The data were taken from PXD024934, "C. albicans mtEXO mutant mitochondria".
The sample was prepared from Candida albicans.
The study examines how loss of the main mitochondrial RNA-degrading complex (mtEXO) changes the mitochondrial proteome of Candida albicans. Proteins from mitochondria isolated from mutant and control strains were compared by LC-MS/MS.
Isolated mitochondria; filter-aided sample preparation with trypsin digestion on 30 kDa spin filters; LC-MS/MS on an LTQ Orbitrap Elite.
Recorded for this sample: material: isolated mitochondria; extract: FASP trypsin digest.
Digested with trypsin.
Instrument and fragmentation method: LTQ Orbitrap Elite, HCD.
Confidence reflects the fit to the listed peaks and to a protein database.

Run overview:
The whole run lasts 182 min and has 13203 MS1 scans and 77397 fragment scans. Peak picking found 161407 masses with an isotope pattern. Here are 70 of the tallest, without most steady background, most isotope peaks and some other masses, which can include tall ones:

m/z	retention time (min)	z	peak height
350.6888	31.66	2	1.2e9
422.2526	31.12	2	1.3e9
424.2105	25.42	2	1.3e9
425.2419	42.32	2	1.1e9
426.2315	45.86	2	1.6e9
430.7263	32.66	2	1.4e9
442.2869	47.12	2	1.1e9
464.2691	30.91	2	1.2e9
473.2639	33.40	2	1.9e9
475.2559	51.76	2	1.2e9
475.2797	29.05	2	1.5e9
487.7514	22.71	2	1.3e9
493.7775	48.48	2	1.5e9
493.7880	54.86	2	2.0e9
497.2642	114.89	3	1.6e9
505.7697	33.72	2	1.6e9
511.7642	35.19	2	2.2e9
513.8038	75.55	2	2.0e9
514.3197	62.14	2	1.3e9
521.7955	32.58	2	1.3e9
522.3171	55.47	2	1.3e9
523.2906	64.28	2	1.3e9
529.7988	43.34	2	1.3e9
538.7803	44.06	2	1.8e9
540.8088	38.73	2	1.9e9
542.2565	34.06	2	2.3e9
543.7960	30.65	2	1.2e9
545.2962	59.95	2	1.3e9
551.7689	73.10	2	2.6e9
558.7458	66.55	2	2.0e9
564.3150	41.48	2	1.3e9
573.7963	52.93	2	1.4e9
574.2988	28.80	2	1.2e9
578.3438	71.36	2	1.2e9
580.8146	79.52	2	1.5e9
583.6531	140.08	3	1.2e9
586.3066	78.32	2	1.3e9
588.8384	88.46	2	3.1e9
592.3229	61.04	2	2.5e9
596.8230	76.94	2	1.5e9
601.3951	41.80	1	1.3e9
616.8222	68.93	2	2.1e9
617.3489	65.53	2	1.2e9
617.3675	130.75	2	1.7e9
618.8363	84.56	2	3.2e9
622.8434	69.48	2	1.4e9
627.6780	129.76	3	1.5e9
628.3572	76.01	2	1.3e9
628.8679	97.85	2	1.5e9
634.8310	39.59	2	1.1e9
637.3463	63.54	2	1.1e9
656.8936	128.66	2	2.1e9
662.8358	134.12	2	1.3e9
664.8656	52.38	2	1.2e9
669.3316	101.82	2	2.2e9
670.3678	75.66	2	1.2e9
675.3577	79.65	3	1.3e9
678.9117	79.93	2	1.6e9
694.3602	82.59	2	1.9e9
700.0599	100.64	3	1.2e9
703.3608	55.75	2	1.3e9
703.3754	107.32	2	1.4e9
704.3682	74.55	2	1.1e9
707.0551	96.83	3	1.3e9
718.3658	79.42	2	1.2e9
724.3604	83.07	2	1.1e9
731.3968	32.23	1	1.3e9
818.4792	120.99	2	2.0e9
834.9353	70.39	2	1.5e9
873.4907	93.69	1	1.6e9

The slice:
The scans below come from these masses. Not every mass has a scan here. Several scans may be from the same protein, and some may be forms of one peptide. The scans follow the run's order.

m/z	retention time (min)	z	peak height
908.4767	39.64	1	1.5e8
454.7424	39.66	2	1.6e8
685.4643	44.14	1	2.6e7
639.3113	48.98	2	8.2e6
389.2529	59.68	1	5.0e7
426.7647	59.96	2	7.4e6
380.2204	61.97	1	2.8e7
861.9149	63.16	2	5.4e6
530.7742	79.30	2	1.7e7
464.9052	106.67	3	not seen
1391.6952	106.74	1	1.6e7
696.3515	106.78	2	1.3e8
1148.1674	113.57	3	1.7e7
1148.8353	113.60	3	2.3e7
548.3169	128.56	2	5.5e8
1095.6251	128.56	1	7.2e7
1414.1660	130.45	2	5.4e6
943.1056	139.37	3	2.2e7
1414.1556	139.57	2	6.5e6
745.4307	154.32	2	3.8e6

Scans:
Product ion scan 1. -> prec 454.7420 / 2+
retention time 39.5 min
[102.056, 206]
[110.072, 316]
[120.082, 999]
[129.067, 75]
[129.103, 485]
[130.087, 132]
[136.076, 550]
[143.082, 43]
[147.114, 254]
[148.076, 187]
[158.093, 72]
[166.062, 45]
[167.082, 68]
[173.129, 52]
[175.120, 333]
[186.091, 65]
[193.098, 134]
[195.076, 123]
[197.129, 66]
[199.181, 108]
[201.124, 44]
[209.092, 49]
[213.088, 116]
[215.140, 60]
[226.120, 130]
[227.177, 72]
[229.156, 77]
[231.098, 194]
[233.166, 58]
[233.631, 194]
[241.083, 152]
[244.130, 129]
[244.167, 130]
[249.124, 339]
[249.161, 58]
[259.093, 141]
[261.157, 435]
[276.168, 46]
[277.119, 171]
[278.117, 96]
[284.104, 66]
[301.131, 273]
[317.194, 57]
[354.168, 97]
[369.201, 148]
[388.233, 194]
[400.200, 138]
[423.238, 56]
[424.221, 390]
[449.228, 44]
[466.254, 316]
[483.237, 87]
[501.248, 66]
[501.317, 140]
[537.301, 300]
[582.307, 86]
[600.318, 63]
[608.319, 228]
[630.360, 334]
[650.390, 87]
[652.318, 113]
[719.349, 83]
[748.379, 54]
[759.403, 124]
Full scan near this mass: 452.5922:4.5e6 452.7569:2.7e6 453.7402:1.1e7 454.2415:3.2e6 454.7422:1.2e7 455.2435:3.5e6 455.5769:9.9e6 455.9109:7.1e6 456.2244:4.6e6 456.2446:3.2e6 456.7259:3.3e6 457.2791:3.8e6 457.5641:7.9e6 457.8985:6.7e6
Annotated peaks: 147.114 y1 +K, 261.157 y2 +N, 424.221 y3 +Y, 537.301 y4 +L, 650.390 y5 +L, 259.093 b2 +EE, 129.103 y1-18, 130.087 y1-17, 244.130 y2-17, 241.083 b2-18, 354.168 b3-18, 102.056 a1, 231.098 a2, 136.076 immonium Y
Leading candidate: EELLYNK
Match probability: 99%
Other possibilities: nothing close
From: 4Fe-4S ferredoxin-type domain-containing protein (CAALFM_C109020WA, A0A1D8PEH4)
Looks chimeric with: YHVTVIDAPGHR [z=3] - 175.120 y1, 301.131 b2, 369.201 y3, 400.200 b3, 466.254 y4, 501.248 b4, 600.318 b5, 652.318 y6

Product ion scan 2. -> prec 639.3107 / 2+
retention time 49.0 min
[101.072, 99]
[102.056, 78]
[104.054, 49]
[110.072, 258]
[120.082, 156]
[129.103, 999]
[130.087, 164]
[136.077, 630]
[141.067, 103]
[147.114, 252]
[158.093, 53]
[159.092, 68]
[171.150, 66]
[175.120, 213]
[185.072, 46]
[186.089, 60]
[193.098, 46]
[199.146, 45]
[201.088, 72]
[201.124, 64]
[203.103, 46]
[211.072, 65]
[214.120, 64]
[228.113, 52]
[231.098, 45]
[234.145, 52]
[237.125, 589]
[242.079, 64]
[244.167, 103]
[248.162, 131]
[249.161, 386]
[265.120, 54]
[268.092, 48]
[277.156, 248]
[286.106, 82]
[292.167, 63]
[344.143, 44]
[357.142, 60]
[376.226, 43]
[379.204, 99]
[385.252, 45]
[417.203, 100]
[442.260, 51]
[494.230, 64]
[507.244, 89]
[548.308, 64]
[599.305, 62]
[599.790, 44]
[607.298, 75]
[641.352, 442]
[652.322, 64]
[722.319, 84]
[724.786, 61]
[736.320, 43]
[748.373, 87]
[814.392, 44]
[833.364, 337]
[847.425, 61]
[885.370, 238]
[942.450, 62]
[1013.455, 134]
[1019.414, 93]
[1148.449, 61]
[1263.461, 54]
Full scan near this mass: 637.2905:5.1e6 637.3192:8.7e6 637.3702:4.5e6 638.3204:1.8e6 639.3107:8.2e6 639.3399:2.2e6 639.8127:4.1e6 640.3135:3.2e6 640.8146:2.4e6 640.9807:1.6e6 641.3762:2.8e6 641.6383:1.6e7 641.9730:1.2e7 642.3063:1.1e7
Annotated peaks: 147.114 y1 +K, 248.162 y2 +T, 379.204 y3 +M, 494.230 y4 +D, 265.120 b2 +TY, 129.103 y1-18, 130.087 y1-17, 237.125 a2, 104.054 immonium M, 136.077 immonium Y
Leading candidate: TYKYDIDMTK
Match probability: 99%
Other possibilities: nothing close
From: 4Fe-4S ferredoxin-type domain-containing protein (CAALFM_C109020WA, A0A1D8PEH4)

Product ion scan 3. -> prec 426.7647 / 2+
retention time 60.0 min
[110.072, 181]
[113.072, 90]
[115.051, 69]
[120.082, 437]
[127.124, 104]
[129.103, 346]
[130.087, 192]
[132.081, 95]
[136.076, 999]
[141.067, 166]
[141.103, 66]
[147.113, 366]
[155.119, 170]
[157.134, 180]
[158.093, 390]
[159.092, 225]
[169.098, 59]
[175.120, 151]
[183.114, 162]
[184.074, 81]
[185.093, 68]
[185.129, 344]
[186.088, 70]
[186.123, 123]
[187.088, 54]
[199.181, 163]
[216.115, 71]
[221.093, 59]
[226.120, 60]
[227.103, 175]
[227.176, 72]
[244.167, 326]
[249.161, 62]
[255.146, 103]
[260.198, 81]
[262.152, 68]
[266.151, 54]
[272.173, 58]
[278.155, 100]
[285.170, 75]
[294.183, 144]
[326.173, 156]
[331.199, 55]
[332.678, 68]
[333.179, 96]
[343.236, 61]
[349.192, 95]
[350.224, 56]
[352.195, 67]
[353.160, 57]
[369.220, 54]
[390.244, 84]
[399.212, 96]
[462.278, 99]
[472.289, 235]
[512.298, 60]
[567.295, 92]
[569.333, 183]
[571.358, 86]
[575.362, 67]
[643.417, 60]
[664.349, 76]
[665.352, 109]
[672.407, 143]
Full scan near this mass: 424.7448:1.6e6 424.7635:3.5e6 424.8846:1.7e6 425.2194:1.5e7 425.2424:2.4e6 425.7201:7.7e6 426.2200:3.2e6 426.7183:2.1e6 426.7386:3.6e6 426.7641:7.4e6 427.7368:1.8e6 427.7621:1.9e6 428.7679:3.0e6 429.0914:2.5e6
Annotated peaks: 147.113 y1 +K, 244.167 y2 +P, 343.236 y3 +V, 569.333 y5 +PE, 285.170 y5^2, 185.129 b2 +LA, 129.103 y1-18, 130.087 y1-17, 157.134 a2
Leading candidate: LAVPEVPK
Match probability: 99%
Other possibilities: nothing close
From: Uncharacterized protein (CAALFM_C103510CA, A0A1D8PD11)

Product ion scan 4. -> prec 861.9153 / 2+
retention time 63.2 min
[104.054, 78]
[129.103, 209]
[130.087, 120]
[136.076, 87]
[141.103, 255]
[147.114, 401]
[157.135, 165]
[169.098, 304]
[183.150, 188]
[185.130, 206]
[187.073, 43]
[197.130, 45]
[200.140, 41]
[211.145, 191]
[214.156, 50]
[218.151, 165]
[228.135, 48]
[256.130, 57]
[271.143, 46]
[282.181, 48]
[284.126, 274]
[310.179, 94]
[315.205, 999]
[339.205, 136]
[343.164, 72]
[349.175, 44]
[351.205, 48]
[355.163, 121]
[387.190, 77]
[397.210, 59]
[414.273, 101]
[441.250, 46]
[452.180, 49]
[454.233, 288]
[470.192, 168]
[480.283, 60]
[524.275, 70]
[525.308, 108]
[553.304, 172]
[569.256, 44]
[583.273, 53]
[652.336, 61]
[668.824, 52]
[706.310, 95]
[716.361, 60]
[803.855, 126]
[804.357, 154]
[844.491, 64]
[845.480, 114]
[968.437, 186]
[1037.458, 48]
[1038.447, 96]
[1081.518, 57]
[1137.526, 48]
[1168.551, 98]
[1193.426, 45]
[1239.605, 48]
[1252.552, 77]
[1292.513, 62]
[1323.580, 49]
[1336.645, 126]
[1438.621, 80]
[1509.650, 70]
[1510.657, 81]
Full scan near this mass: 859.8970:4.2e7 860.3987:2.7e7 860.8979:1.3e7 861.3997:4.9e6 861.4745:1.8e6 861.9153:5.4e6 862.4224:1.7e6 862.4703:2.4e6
Annotated peaks: 147.114 y1 +K, 349.175 y3 +SD, 706.310 y6 +NNE, 968.437 y8 +YV, 1081.518 y9 +I, 1168.551 y10 +S, 1239.605 y11 +A, 1336.645 y12 +P, 668.824 y12^2, 185.130 b2 +LA, 387.190 b4 +SD, 129.103 y1-18, 130.087 y1-17, 157.135 a2, 256.130 int. PAS, 284.126 int. DPA, 136.076 immonium Y
Leading candidate: LASDPASIYVNNESDK
Match probability: 99%
Other possibilities: nothing close
From: Uncharacterized protein (CAALFM_C103510CA, A0A1D8PD11)

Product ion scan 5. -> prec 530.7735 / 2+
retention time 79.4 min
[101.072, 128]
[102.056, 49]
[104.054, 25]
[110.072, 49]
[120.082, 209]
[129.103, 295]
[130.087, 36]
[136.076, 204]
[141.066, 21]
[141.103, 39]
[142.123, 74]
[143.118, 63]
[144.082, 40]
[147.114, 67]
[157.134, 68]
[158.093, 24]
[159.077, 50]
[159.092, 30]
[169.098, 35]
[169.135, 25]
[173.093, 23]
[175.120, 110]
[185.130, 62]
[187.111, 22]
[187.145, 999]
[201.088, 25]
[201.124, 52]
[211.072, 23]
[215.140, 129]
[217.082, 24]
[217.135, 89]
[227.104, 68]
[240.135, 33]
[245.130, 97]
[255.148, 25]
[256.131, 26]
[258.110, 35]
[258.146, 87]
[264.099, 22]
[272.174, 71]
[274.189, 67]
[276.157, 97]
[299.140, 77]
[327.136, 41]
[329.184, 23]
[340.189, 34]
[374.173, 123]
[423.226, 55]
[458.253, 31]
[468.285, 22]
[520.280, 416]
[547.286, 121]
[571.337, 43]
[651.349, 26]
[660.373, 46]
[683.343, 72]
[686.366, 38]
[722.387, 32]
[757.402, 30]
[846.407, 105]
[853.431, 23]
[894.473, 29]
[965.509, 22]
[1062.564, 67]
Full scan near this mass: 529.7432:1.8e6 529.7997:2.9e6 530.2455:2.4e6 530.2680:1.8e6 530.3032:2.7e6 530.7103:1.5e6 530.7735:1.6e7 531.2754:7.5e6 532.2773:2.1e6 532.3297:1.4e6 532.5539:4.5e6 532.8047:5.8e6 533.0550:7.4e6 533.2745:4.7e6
Annotated peaks: 147.114 y1 +K, 276.157 y2 +E, 423.226 y3 +F, 520.280 y4 +P, 683.343 y5 +Y, 846.407 y6 +Y, 215.140 b2 +TI, 129.103 y1-18, 130.087 y1-17, 258.146 y2-18, 187.145 a2, 217.135 int. PF-28, 245.130 int. PF, 299.140 int. YY-28, 327.136 int. YY, 374.173 int. PFE, 102.056 immonium E, 120.082 immonium F, 136.076 immonium Y
Leading candidate: TIYYPFEK
Match probability: 99%
Other possibilities: nothing close
From: 4Fe-4S ferredoxin-type domain-containing protein (CAALFM_C109020WA, A0A1D8PEH4)

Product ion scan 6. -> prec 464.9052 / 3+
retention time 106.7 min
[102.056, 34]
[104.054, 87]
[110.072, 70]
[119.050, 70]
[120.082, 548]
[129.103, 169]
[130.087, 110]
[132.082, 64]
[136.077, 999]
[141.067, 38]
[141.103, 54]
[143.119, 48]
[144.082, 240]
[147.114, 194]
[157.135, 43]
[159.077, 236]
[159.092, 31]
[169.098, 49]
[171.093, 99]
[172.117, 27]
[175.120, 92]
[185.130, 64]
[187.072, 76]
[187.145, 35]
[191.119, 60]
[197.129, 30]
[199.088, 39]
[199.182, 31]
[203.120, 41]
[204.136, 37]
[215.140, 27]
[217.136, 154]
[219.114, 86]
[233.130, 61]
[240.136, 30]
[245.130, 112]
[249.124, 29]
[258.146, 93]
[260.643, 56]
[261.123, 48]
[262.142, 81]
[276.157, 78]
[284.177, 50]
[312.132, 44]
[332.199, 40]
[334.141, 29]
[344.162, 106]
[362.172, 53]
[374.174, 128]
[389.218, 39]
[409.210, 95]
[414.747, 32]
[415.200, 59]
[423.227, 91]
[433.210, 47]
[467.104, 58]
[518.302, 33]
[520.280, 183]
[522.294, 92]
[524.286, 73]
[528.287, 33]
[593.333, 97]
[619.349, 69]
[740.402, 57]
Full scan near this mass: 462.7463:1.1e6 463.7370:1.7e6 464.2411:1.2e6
Annotated peaks: 147.114 y1 +K, 276.157 y2 +E, 423.227 y3 +F, 520.280 y4 +P, 260.643 y4^2, 169.098 b2 +AP, 433.210 b4 +YT, 129.103 y1-18, 130.087 y1-17, 258.146 y2-18, 415.200 b4-18, 528.287 b5-18, 141.103 a2, 187.145 int. TI-28, 197.129 int. TI-18, 215.140 int. TI, 217.136 int. PF-28, 233.130 int. PY-28, 245.130 int. PF, 261.123 int. PY, 344.162 int. PYT-18, 362.172 int. PYT, 374.174 int. PFE, 102.056 immonium E, 120.082 immonium F, 136.077 immonium Y
Leading candidate: APYTIYYPFEK selected as M+1
Match probability: 99%
Other possibilities: nothing close
From: 4Fe-4S ferredoxin-type domain-containing protein (CAALFM_C109020WA, A0A1D8PEH4)

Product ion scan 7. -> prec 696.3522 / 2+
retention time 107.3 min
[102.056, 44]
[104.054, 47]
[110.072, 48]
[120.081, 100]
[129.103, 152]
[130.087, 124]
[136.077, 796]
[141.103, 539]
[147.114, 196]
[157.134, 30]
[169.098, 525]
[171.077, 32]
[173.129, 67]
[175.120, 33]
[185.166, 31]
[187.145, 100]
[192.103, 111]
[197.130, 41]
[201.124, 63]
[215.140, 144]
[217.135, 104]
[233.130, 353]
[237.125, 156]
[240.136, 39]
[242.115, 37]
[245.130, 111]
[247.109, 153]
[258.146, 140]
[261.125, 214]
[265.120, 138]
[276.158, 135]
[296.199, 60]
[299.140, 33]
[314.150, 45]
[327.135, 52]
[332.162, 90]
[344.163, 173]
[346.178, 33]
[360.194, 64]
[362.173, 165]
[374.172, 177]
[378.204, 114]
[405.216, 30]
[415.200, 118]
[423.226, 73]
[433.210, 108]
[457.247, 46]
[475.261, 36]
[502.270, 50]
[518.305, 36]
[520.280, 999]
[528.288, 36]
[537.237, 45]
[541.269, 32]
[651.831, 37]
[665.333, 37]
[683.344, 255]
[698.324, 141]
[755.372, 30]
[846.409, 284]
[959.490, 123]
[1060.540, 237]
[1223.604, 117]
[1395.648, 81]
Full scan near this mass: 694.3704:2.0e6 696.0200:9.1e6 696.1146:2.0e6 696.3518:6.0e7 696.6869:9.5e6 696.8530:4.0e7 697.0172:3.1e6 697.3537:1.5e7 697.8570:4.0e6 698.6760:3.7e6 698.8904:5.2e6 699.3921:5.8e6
Compared with scan 5, this peptide measures about 331.16 Da heavier. Shared peaks include that scan's y1, y2, y3, y4, y5 and y6.
Annotated peaks: 147.114 y1 +K, 276.158 y2 +E, 423.226 y3 +F, 520.280 y4 +P, 683.344 y5 +Y, 846.409 y6 +Y, 959.490 y7 +I, 1060.540 y8 +T, 1223.604 y9 +Y, 169.098 b2 +AP, 332.162 b3 +Y, 433.210 b4 +T, 129.103 y1-18, 130.087 y1-17, 258.146 y2-18, 405.216 y3-18, 502.270 y4-18, 665.333 y5-18, 651.831 y10-18^2, 314.150 b3-18, 415.200 b4-18, 528.288 b5-18, 141.103 a2, 187.145 int. TI-28, 197.130 int. TI-18, 215.140 int. TI, 217.135 int. PF-28, 233.130 int. PY-28, 237.125 int. YT-28, 245.130 int. PF, 247.109 int. YT-18, 261.125 int. PY, 265.120 int. YT, 299.140 int. YY-28, 327.135 int. YY, 344.163 int. PYT-18, 360.194 int. YTI-18, 362.173 int. PYT, 374.172 int. PFE, 378.204 int. YTI, 475.261 int. PYTI, 537.237 int. YPFE, 541.269 int. YTIY, 102.056 immonium E, 120.081 immonium F, 136.077 immonium Y
Leading candidate: APYTIYYPFEK
Match probability: 99%
Other possibilities: nothing close
From: 4Fe-4S ferredoxin-type domain-containing protein (CAALFM_C109020WA, A0A1D8PEH4)

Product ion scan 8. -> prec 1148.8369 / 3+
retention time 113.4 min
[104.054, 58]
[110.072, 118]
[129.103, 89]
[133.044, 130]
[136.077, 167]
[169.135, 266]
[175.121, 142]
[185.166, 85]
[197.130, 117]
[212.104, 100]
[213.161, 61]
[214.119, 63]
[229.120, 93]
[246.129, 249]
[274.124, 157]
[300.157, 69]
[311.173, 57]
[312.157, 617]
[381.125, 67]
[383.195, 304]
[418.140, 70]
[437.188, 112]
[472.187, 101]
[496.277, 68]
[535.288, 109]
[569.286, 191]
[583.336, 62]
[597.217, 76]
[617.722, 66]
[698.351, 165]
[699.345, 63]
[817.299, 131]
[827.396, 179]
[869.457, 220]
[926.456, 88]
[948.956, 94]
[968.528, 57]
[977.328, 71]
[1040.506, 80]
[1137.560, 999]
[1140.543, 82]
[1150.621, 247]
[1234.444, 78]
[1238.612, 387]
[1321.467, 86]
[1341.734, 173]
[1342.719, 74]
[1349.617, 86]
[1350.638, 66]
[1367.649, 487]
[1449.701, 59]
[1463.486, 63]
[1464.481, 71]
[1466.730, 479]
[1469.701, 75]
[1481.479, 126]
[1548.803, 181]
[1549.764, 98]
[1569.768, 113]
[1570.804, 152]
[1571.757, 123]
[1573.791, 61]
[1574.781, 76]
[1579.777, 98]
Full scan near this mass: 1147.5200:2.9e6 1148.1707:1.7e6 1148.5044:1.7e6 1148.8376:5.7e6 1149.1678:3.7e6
Annotated peaks: 175.121 y1 +R, 535.288 y5, 698.351 y6 +Y, 827.396 y7 +E, 926.456 y8 +V, 1040.506 y9 +N, 1137.560 y10 +P, 569.286 y10^2, 1238.612 y11 +T, 1367.649 y12 +E, 1466.730 y13 +V, 1579.777 y14 +I, 274.124 b2 +C[Carbamidomethyl]I, 437.188 b3 +Y, 597.217 b4 +C[Carbamidomethyl], 817.299 b6 +GY, 977.328 b7 +C[Carbamidomethyl], 1234.444 b9 +QE, 1321.467 b10 +S, 1481.479 b11 +C[Carbamidomethyl], 1349.617 y12-18, 1350.638 y12-17, 1449.701 y13-17, 1463.486 b11-18, 1464.481 b11-17, 133.044 a1, 246.129 a2, 169.135 int. PV-28, 185.166 int. IV-28, 197.130 int. PV, 212.104 int. PN, 213.161 int. IV, 214.119 int. NV, 229.120 int. VE, 300.157 int. DAI, 311.173 int. PNV, 312.157 int. PVD, 381.125 int. YC[Carbamidomethyl]G, 383.195 int. PVDA, 418.140 int. C[Carbamidomethyl]QE, 472.187 int. C[Carbamidomethyl]PVD, 496.277 int. PVDAI, 136.077 immonium Y
Leading candidate: C[Carbamidomethyl]IYC[Carbamidomethyl]GYC[Carbamidomethyl]QESC[Carbamidomethyl]PVDAIVETPNVEYSTATR selected as M+2
Match probability: 99%
Other possibilities: nothing close
From: 4Fe-4S ferredoxin-type domain-containing protein (CAALFM_C109020WA, A0A1D8PEH4)

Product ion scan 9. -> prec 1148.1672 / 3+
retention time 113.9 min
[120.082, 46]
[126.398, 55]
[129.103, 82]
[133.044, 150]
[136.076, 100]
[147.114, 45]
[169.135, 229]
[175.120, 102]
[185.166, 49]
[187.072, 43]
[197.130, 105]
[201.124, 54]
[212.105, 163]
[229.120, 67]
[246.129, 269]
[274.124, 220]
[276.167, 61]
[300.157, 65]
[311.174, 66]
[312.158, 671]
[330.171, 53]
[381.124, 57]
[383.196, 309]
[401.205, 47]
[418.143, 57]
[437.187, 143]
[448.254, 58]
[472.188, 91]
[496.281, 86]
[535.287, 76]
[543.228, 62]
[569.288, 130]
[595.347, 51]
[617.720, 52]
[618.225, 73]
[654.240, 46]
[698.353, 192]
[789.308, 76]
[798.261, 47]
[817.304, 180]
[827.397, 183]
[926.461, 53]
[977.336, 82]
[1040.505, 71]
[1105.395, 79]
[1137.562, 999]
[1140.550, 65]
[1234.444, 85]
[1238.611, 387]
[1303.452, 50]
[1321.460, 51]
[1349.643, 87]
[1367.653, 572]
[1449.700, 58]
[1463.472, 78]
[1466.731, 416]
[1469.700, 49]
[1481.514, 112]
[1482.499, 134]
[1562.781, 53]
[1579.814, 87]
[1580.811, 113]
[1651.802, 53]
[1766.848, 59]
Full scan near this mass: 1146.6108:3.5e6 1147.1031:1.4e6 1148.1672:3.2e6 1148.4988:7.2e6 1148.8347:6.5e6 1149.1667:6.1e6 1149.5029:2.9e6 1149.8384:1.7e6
Annotated peaks: 175.120 y1 +R, 276.167 y2 +T, 448.254 y4 +TA, 535.287 y5 +S, 698.353 y6 +Y, 827.397 y7 +E, 926.461 y8 +V, 1040.505 y9 +N, 1137.562 y10 +P, 569.288 y10^2, 1238.611 y11 +T, 1367.653 y12 +E, 1466.731 y13 +V, 1579.814 y14 +I, 274.124 b2 +C[Carbamidomethyl]I, 437.187 b3 +Y, 654.240 b5 +C[Carbamidomethyl]G, 817.304 b6 +Y, 977.336 b7 +C[Carbamidomethyl], 1105.395 b8 +Q, 1234.444 b9 +E, 1321.460 b10 +S, 1481.514 b11 +C[Carbamidomethyl], 1349.643 y12-18, 1449.700 y13-17, 1562.781 y14-17, 1303.452 b10-18, 1463.472 b11-18, 133.044 a1, 246.129 a2, 789.308 a6, 169.135 int. PV-28, 187.072 int. DA, 197.130 int. PV, 201.124 int. VE-28, 212.105 int. PN, 229.120 int. VE, 300.157 int. DAI, 311.174 int. PNV, 312.158 int. PVD, 330.171 int. VET, 381.124 int. YC[Carbamidomethyl]G, 383.196 int. PVDA, 418.143 int. C[Carbamidomethyl]QE, 472.188 int. C[Carbamidomethyl]PVD, 496.281 int. PVDAI, 595.347 int. PVDAIV, 136.076 immonium Y, 1580.811 y14 iso1
Leading candidate: C[Carbamidomethyl]IYC[Carbamidomethyl]GYC[Carbamidomethyl]QESC[Carbamidomethyl]PVDAIVETPNVEYSTATR
Match probability: 99%
Other possibilities: nothing close
From: 4Fe-4S ferredoxin-type domain-containing protein (CAALFM_C109020WA, A0A1D8PEH4)

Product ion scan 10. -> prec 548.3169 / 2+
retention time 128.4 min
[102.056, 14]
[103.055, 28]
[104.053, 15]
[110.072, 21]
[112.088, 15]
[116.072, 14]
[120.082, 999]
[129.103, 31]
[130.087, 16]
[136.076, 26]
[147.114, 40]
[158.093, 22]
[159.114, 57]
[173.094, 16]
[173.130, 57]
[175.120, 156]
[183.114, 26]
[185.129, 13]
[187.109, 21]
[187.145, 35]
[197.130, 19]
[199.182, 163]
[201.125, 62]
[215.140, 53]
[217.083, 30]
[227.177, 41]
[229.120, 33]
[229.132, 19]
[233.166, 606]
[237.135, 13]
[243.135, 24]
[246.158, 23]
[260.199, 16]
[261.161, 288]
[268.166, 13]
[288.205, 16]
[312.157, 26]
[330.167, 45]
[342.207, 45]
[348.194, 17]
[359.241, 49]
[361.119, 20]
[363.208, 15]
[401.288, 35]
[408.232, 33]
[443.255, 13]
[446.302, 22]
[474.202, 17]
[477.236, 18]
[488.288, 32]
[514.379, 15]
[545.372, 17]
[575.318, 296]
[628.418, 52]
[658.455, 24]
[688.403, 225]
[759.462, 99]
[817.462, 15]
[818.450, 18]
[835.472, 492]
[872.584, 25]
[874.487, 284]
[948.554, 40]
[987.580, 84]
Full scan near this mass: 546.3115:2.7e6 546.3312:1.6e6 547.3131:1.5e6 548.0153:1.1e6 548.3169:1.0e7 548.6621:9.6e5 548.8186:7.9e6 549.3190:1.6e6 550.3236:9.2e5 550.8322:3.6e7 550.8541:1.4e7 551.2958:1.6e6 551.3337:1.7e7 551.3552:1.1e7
Annotated peaks: 175.120 y1 +R, 246.158 y2 +A, 359.241 y3 +I, 488.288 y4 +E, 575.318 y5 +S, 688.403 y6 +L, 835.472 y7 +F, 948.554 y8 +L, 261.161 b2 +FL, 408.232 b3 +F, 158.093 y1-17, 229.132 y2-17, 817.462 y7-18, 818.450 y7-17, 233.166 a2, 173.130 int. LS-28, 183.114 int. LS-18, 185.129 int. IA, 201.125 int. LS, 215.140 int. EI-28, 217.083 int. SE, 243.135 int. EI, 312.157 int. LSE-18, 330.167 int. LSE, 348.194 int. FLS, 443.255 int. LSEI, 477.236 int. FLSE, 102.056 immonium E, 112.088 immonium R-17, 120.082 immonium F
Leading candidate: FLFLSEIAR
Match probability: 99%
Other possibilities: nothing close
From: 4Fe-4S ferredoxin-type domain-containing protein (CAALFM_C109020WA, A0A1D8PEH4)

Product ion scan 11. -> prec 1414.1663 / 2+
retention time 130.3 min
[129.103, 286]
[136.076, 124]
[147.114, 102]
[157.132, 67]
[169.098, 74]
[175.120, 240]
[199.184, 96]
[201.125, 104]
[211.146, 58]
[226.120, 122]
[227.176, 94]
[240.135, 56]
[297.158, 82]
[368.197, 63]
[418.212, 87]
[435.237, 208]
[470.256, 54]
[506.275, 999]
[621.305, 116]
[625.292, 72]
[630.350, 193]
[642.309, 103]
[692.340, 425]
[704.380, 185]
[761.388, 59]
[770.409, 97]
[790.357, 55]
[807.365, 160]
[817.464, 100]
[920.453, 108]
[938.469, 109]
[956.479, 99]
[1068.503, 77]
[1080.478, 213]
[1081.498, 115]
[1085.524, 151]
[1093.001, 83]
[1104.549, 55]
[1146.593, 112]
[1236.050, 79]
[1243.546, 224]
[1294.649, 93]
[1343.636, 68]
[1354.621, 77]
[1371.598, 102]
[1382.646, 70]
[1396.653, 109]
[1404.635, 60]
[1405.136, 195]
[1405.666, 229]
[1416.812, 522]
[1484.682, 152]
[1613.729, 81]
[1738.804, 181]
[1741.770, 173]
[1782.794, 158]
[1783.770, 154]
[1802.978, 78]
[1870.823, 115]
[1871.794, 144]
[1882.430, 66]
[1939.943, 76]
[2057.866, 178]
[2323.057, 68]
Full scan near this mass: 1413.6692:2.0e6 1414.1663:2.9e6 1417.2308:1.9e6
Annotated peaks: 175.120 y1 +R, 435.237 y3 +PY, 506.275 y4 +A, 621.305 y5 +D, 692.340 y6 +A, 807.365 y7 +D, 920.453 y8 +I, 1080.478 y9 +C[Carbamidomethyl], 1243.546 y10 +Y, 1371.598 y11 +Q, 1484.682 y12 +L, 1613.729 y13 +E, 1741.770 y14 +Q, 1870.823 y15 +E, 1093.001 y17^2 +KW, 1236.050 y20^2 +NGD, 227.176 b2 +LL, 470.256 b4 +EN, 642.309 b6 +GD, 770.409 b7 +K, 956.479 b8 +W, 1085.524 b9 +E, 418.212 y3-17, 625.292 b6-17, 938.469 b8-18, 1068.503 b9-17, 199.184 a2, 1404.635 precursor-18^2, 1405.136 precursor-17^2, 169.098 int. AP, 136.076 immonium Y
Leading candidate: LLENGDKWEQELQYC[Carbamidomethyl]IDADAPYR selected as M+1
Match probability: 99%
Other possibilities: nothing close
From: 4Fe-4S ferredoxin-type domain-containing protein (CAALFM_C109020WA, A0A1D8PEH4)

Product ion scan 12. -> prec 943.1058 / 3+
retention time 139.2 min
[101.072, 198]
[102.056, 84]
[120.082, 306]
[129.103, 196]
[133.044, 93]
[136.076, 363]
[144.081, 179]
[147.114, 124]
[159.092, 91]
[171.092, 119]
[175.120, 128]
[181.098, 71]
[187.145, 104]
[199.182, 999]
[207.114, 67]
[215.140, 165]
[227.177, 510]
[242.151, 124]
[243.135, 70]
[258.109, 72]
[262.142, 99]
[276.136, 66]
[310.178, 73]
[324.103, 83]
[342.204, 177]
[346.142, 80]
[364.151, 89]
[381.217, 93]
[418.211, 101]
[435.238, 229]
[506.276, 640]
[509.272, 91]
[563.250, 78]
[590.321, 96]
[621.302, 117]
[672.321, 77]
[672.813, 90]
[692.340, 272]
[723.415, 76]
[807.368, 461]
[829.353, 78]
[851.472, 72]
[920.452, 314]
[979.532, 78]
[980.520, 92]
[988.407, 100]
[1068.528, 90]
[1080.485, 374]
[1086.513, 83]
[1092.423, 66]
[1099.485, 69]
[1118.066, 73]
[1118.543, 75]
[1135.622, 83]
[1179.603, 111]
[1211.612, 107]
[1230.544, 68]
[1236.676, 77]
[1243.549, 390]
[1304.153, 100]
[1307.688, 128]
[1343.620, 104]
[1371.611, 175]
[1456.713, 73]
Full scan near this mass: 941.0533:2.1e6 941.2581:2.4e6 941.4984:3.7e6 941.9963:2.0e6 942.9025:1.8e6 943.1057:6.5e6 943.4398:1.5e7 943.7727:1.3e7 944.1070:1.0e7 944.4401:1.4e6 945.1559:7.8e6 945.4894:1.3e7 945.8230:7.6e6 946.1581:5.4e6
Annotated peaks: 175.120 y1 +R, 435.238 y3 +PY, 506.276 y4 +A, 621.302 y5 +D, 692.340 y6 +A, 807.368 y7 +D, 920.452 y8 +I, 1080.485 y9 +C[Carbamidomethyl], 1243.549 y10 +Y, 1371.611 y11 +Q, 227.177 b2 +LL, 1086.513 b9, 1343.620 b11 +QE, 1456.713 b12 +L, 418.211 y3-17, 199.182 a2, 215.140 int. LE-28, 242.151 int. LQ, 243.135 int. LE, 258.109 int. EQ, 324.103 int. YC[Carbamidomethyl], 101.072 immonium Q, 102.056 immonium E, 133.044 immonium C(cam), 136.076 immonium Y, 159.092 immonium W
Leading candidate: LLEN[Deamidated]GDKWEQELQYC[Carbamidomethyl]IDADAPYR
Match probability: 85%
Other possibilities: another sequence or form (15%)
From: 4Fe-4S ferredoxin-type domain-containing protein (CAALFM_C109020WA, A0A1D8PEH4)

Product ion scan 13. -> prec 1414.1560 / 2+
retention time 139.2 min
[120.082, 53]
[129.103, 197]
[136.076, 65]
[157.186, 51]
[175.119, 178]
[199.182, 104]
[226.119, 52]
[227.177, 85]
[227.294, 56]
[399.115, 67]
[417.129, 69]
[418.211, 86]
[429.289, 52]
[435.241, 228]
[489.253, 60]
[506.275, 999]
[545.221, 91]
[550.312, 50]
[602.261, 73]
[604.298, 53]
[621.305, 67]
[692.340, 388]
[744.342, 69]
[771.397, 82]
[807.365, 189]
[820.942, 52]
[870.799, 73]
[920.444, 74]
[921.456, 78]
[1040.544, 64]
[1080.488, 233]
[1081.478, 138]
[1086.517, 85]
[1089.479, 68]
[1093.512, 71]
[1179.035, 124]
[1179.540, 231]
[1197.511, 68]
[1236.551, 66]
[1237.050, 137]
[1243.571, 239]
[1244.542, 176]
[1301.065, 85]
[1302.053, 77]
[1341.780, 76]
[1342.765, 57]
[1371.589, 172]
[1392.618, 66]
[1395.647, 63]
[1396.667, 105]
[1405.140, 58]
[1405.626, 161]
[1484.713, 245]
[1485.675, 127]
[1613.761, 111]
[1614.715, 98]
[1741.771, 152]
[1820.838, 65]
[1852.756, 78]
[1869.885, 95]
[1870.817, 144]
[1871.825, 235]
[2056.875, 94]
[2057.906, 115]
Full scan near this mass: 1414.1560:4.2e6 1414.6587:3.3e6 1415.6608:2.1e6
The same neutral mass as scan 12, in a different charge state and at about the same time. Recurring here: scan 12's y4, y5, y6, y7, y8, y9, y10 and y11.
Annotated peaks: 175.119 y1 +R, 435.241 y3 +PY, 506.275 y4 +A, 621.305 y5 +D, 692.340 y6 +A, 807.365 y7 +D, 920.444 y8 +I, 1080.488 y9 +C[Carbamidomethyl], 1243.571 y10 +Y, 1371.589 y11 +Q, 1484.713 y12 +L, 1613.761 y13 +E, 1741.771 y14 +Q, 1870.817 y15 +E, 2056.875 y16 +W, 1179.035 y19^2 +GDK, 1236.551 y20^2 +N[Deamidated], 1301.065 y21^2 +E, 227.177 b2 +LL, 771.397 b7, 1086.517 b9 +WE, 418.211 y3-17, 489.253 y4-17, 1237.050 b21-17^2, 199.182 a2, 1405.140 precursor-18^2, 1405.626 precursor-17^2, 417.129 int. EN[Deamidated]GD, 136.076 immonium Y, 1179.540 y19^2 iso1, 1871.825 y15 iso1
Leading candidate: LLEN[Deamidated]GDKWEQELQYC[Carbamidomethyl]IDADAPYR
Match probability: 75%
Other possibilities: another sequence or form (25%)
From: 4Fe-4S ferredoxin-type domain-containing protein (CAALFM_C109020WA, A0A1D8PEH4), if the peptide is right

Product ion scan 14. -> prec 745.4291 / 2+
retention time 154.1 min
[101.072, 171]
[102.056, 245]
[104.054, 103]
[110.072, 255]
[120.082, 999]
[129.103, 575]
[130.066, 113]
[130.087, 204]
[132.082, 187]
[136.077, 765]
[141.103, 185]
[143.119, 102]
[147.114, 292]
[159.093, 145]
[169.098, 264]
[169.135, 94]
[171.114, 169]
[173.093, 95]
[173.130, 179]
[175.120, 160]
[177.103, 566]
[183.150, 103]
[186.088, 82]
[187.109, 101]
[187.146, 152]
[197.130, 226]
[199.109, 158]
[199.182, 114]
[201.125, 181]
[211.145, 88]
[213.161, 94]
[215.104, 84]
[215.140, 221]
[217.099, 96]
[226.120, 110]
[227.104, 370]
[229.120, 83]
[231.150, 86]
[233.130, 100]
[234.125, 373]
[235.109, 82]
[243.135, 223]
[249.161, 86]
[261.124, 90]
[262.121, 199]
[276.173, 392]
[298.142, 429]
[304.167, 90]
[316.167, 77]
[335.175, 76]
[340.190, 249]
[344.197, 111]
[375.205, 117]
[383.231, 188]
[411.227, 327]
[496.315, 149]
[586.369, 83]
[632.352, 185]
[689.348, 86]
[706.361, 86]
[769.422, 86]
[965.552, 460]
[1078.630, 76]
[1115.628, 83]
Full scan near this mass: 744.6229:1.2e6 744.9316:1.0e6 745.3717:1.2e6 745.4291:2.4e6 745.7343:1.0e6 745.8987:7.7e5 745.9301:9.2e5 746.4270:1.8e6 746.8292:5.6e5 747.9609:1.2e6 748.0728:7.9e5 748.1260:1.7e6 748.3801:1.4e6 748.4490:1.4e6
Annotated peaks: 147.114 y1 +K, 965.552 y8, 1078.630 y9 +I, 169.098 b2 +AP, 298.142 b3 +E, 411.227 b4 +L, 1115.628 b10, 129.103 y1-18, 130.087 y1-17, 141.103 a2, 383.231 a4, 340.190 int. PEL, 344.197 int. PVF, 375.205 int. FNL, 706.361 int. PVFTFN, 102.056 immonium E, 120.082 immonium F
Leading candidate: APELIPVFTFNLK selected as M+1
Match probability: 99%
Other possibilities: nothing close
From: Uncharacterized protein (CAALFM_C103510CA, A0A1D8PD11)

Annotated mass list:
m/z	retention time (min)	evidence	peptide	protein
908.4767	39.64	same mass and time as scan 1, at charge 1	EELLYNK	4Fe-4S ferredoxin-type domain-containing protein (A0A1D8PEH4)
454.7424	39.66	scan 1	EELLYNK	4Fe-4S ferredoxin-type domain-containing protein (A0A1D8PEH4)
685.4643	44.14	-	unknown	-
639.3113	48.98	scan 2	TYKYDIDMTK	4Fe-4S ferredoxin-type domain-containing protein (A0A1D8PEH4)
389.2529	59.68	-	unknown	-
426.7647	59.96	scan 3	LAVPEVPK	Uncharacterized protein (A0A1D8PD11)
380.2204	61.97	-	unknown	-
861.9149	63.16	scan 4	LASDPASIYVNNESDK	Uncharacterized protein (A0A1D8PD11)
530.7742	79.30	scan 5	TIYYPFEK	4Fe-4S ferredoxin-type domain-containing protein (A0A1D8PEH4)
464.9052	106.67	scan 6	APYTIYYPFEK selected as M+1	4Fe-4S ferredoxin-type domain-containing protein (A0A1D8PEH4)
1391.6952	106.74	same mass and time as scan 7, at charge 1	APYTIYYPFEK	4Fe-4S ferredoxin-type domain-containing protein (A0A1D8PEH4)
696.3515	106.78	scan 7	APYTIYYPFEK	4Fe-4S ferredoxin-type domain-containing protein (A0A1D8PEH4)
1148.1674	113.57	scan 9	C[Carbamidomethyl]IYC[Carbamidomethyl]GYC[Carbamidomethyl]QESC[Carbamidomethyl]PVDAIVETPNVEYSTATR	4Fe-4S ferredoxin-type domain-containing protein (A0A1D8PEH4)
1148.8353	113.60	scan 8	C[Carbamidomethyl]IYC[Carbamidomethyl]GYC[Carbamidomethyl]QESC[Carbamidomethyl]PVDAIVETPNVEYSTATR selected as M+2	4Fe-4S ferredoxin-type domain-containing protein (A0A1D8PEH4)
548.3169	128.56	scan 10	FLFLSEIAR	4Fe-4S ferredoxin-type domain-containing protein (A0A1D8PEH4)
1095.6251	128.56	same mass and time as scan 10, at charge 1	FLFLSEIAR	4Fe-4S ferredoxin-type domain-containing protein (A0A1D8PEH4)
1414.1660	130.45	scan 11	LLENGDKWEQELQYC[Carbamidomethyl]IDADAPYR selected as M+1	4Fe-4S ferredoxin-type domain-containing protein (A0A1D8PEH4)
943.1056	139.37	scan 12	LLEN[Deamidated]GDKWEQELQYC[Carbamidomethyl]IDADAPYR	4Fe-4S ferredoxin-type domain-containing protein (A0A1D8PEH4)
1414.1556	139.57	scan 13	LLEN[Deamidated]GDKWEQELQYC[Carbamidomethyl]IDADAPYR (uncertain)	4Fe-4S ferredoxin-type domain-containing protein (A0A1D8PEH4), if the peptide is right
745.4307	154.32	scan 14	APELIPVFTFNLK selected as M+1	Uncharacterized protein (A0A1D8PD11)

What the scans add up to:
- Scans 1, 2, 5, 6, 7, 8, 9, 10, 11 and 12: 7 peptides of 4Fe-4S ferredoxin-type domain-containing protein (CAALFM_C109020WA, A0A1D8PEH4). These scans cover residues 95-103, 115-125, 177-222 and 225-247 of its 247 residues. Scan 13 may belong here too.
- Scans 3, 4 and 14: 3 peptides of Uncharacterized protein (CAALFM_C103510CA, A0A1D8PD11). These scans cover residues 6-42 of its 181 residues.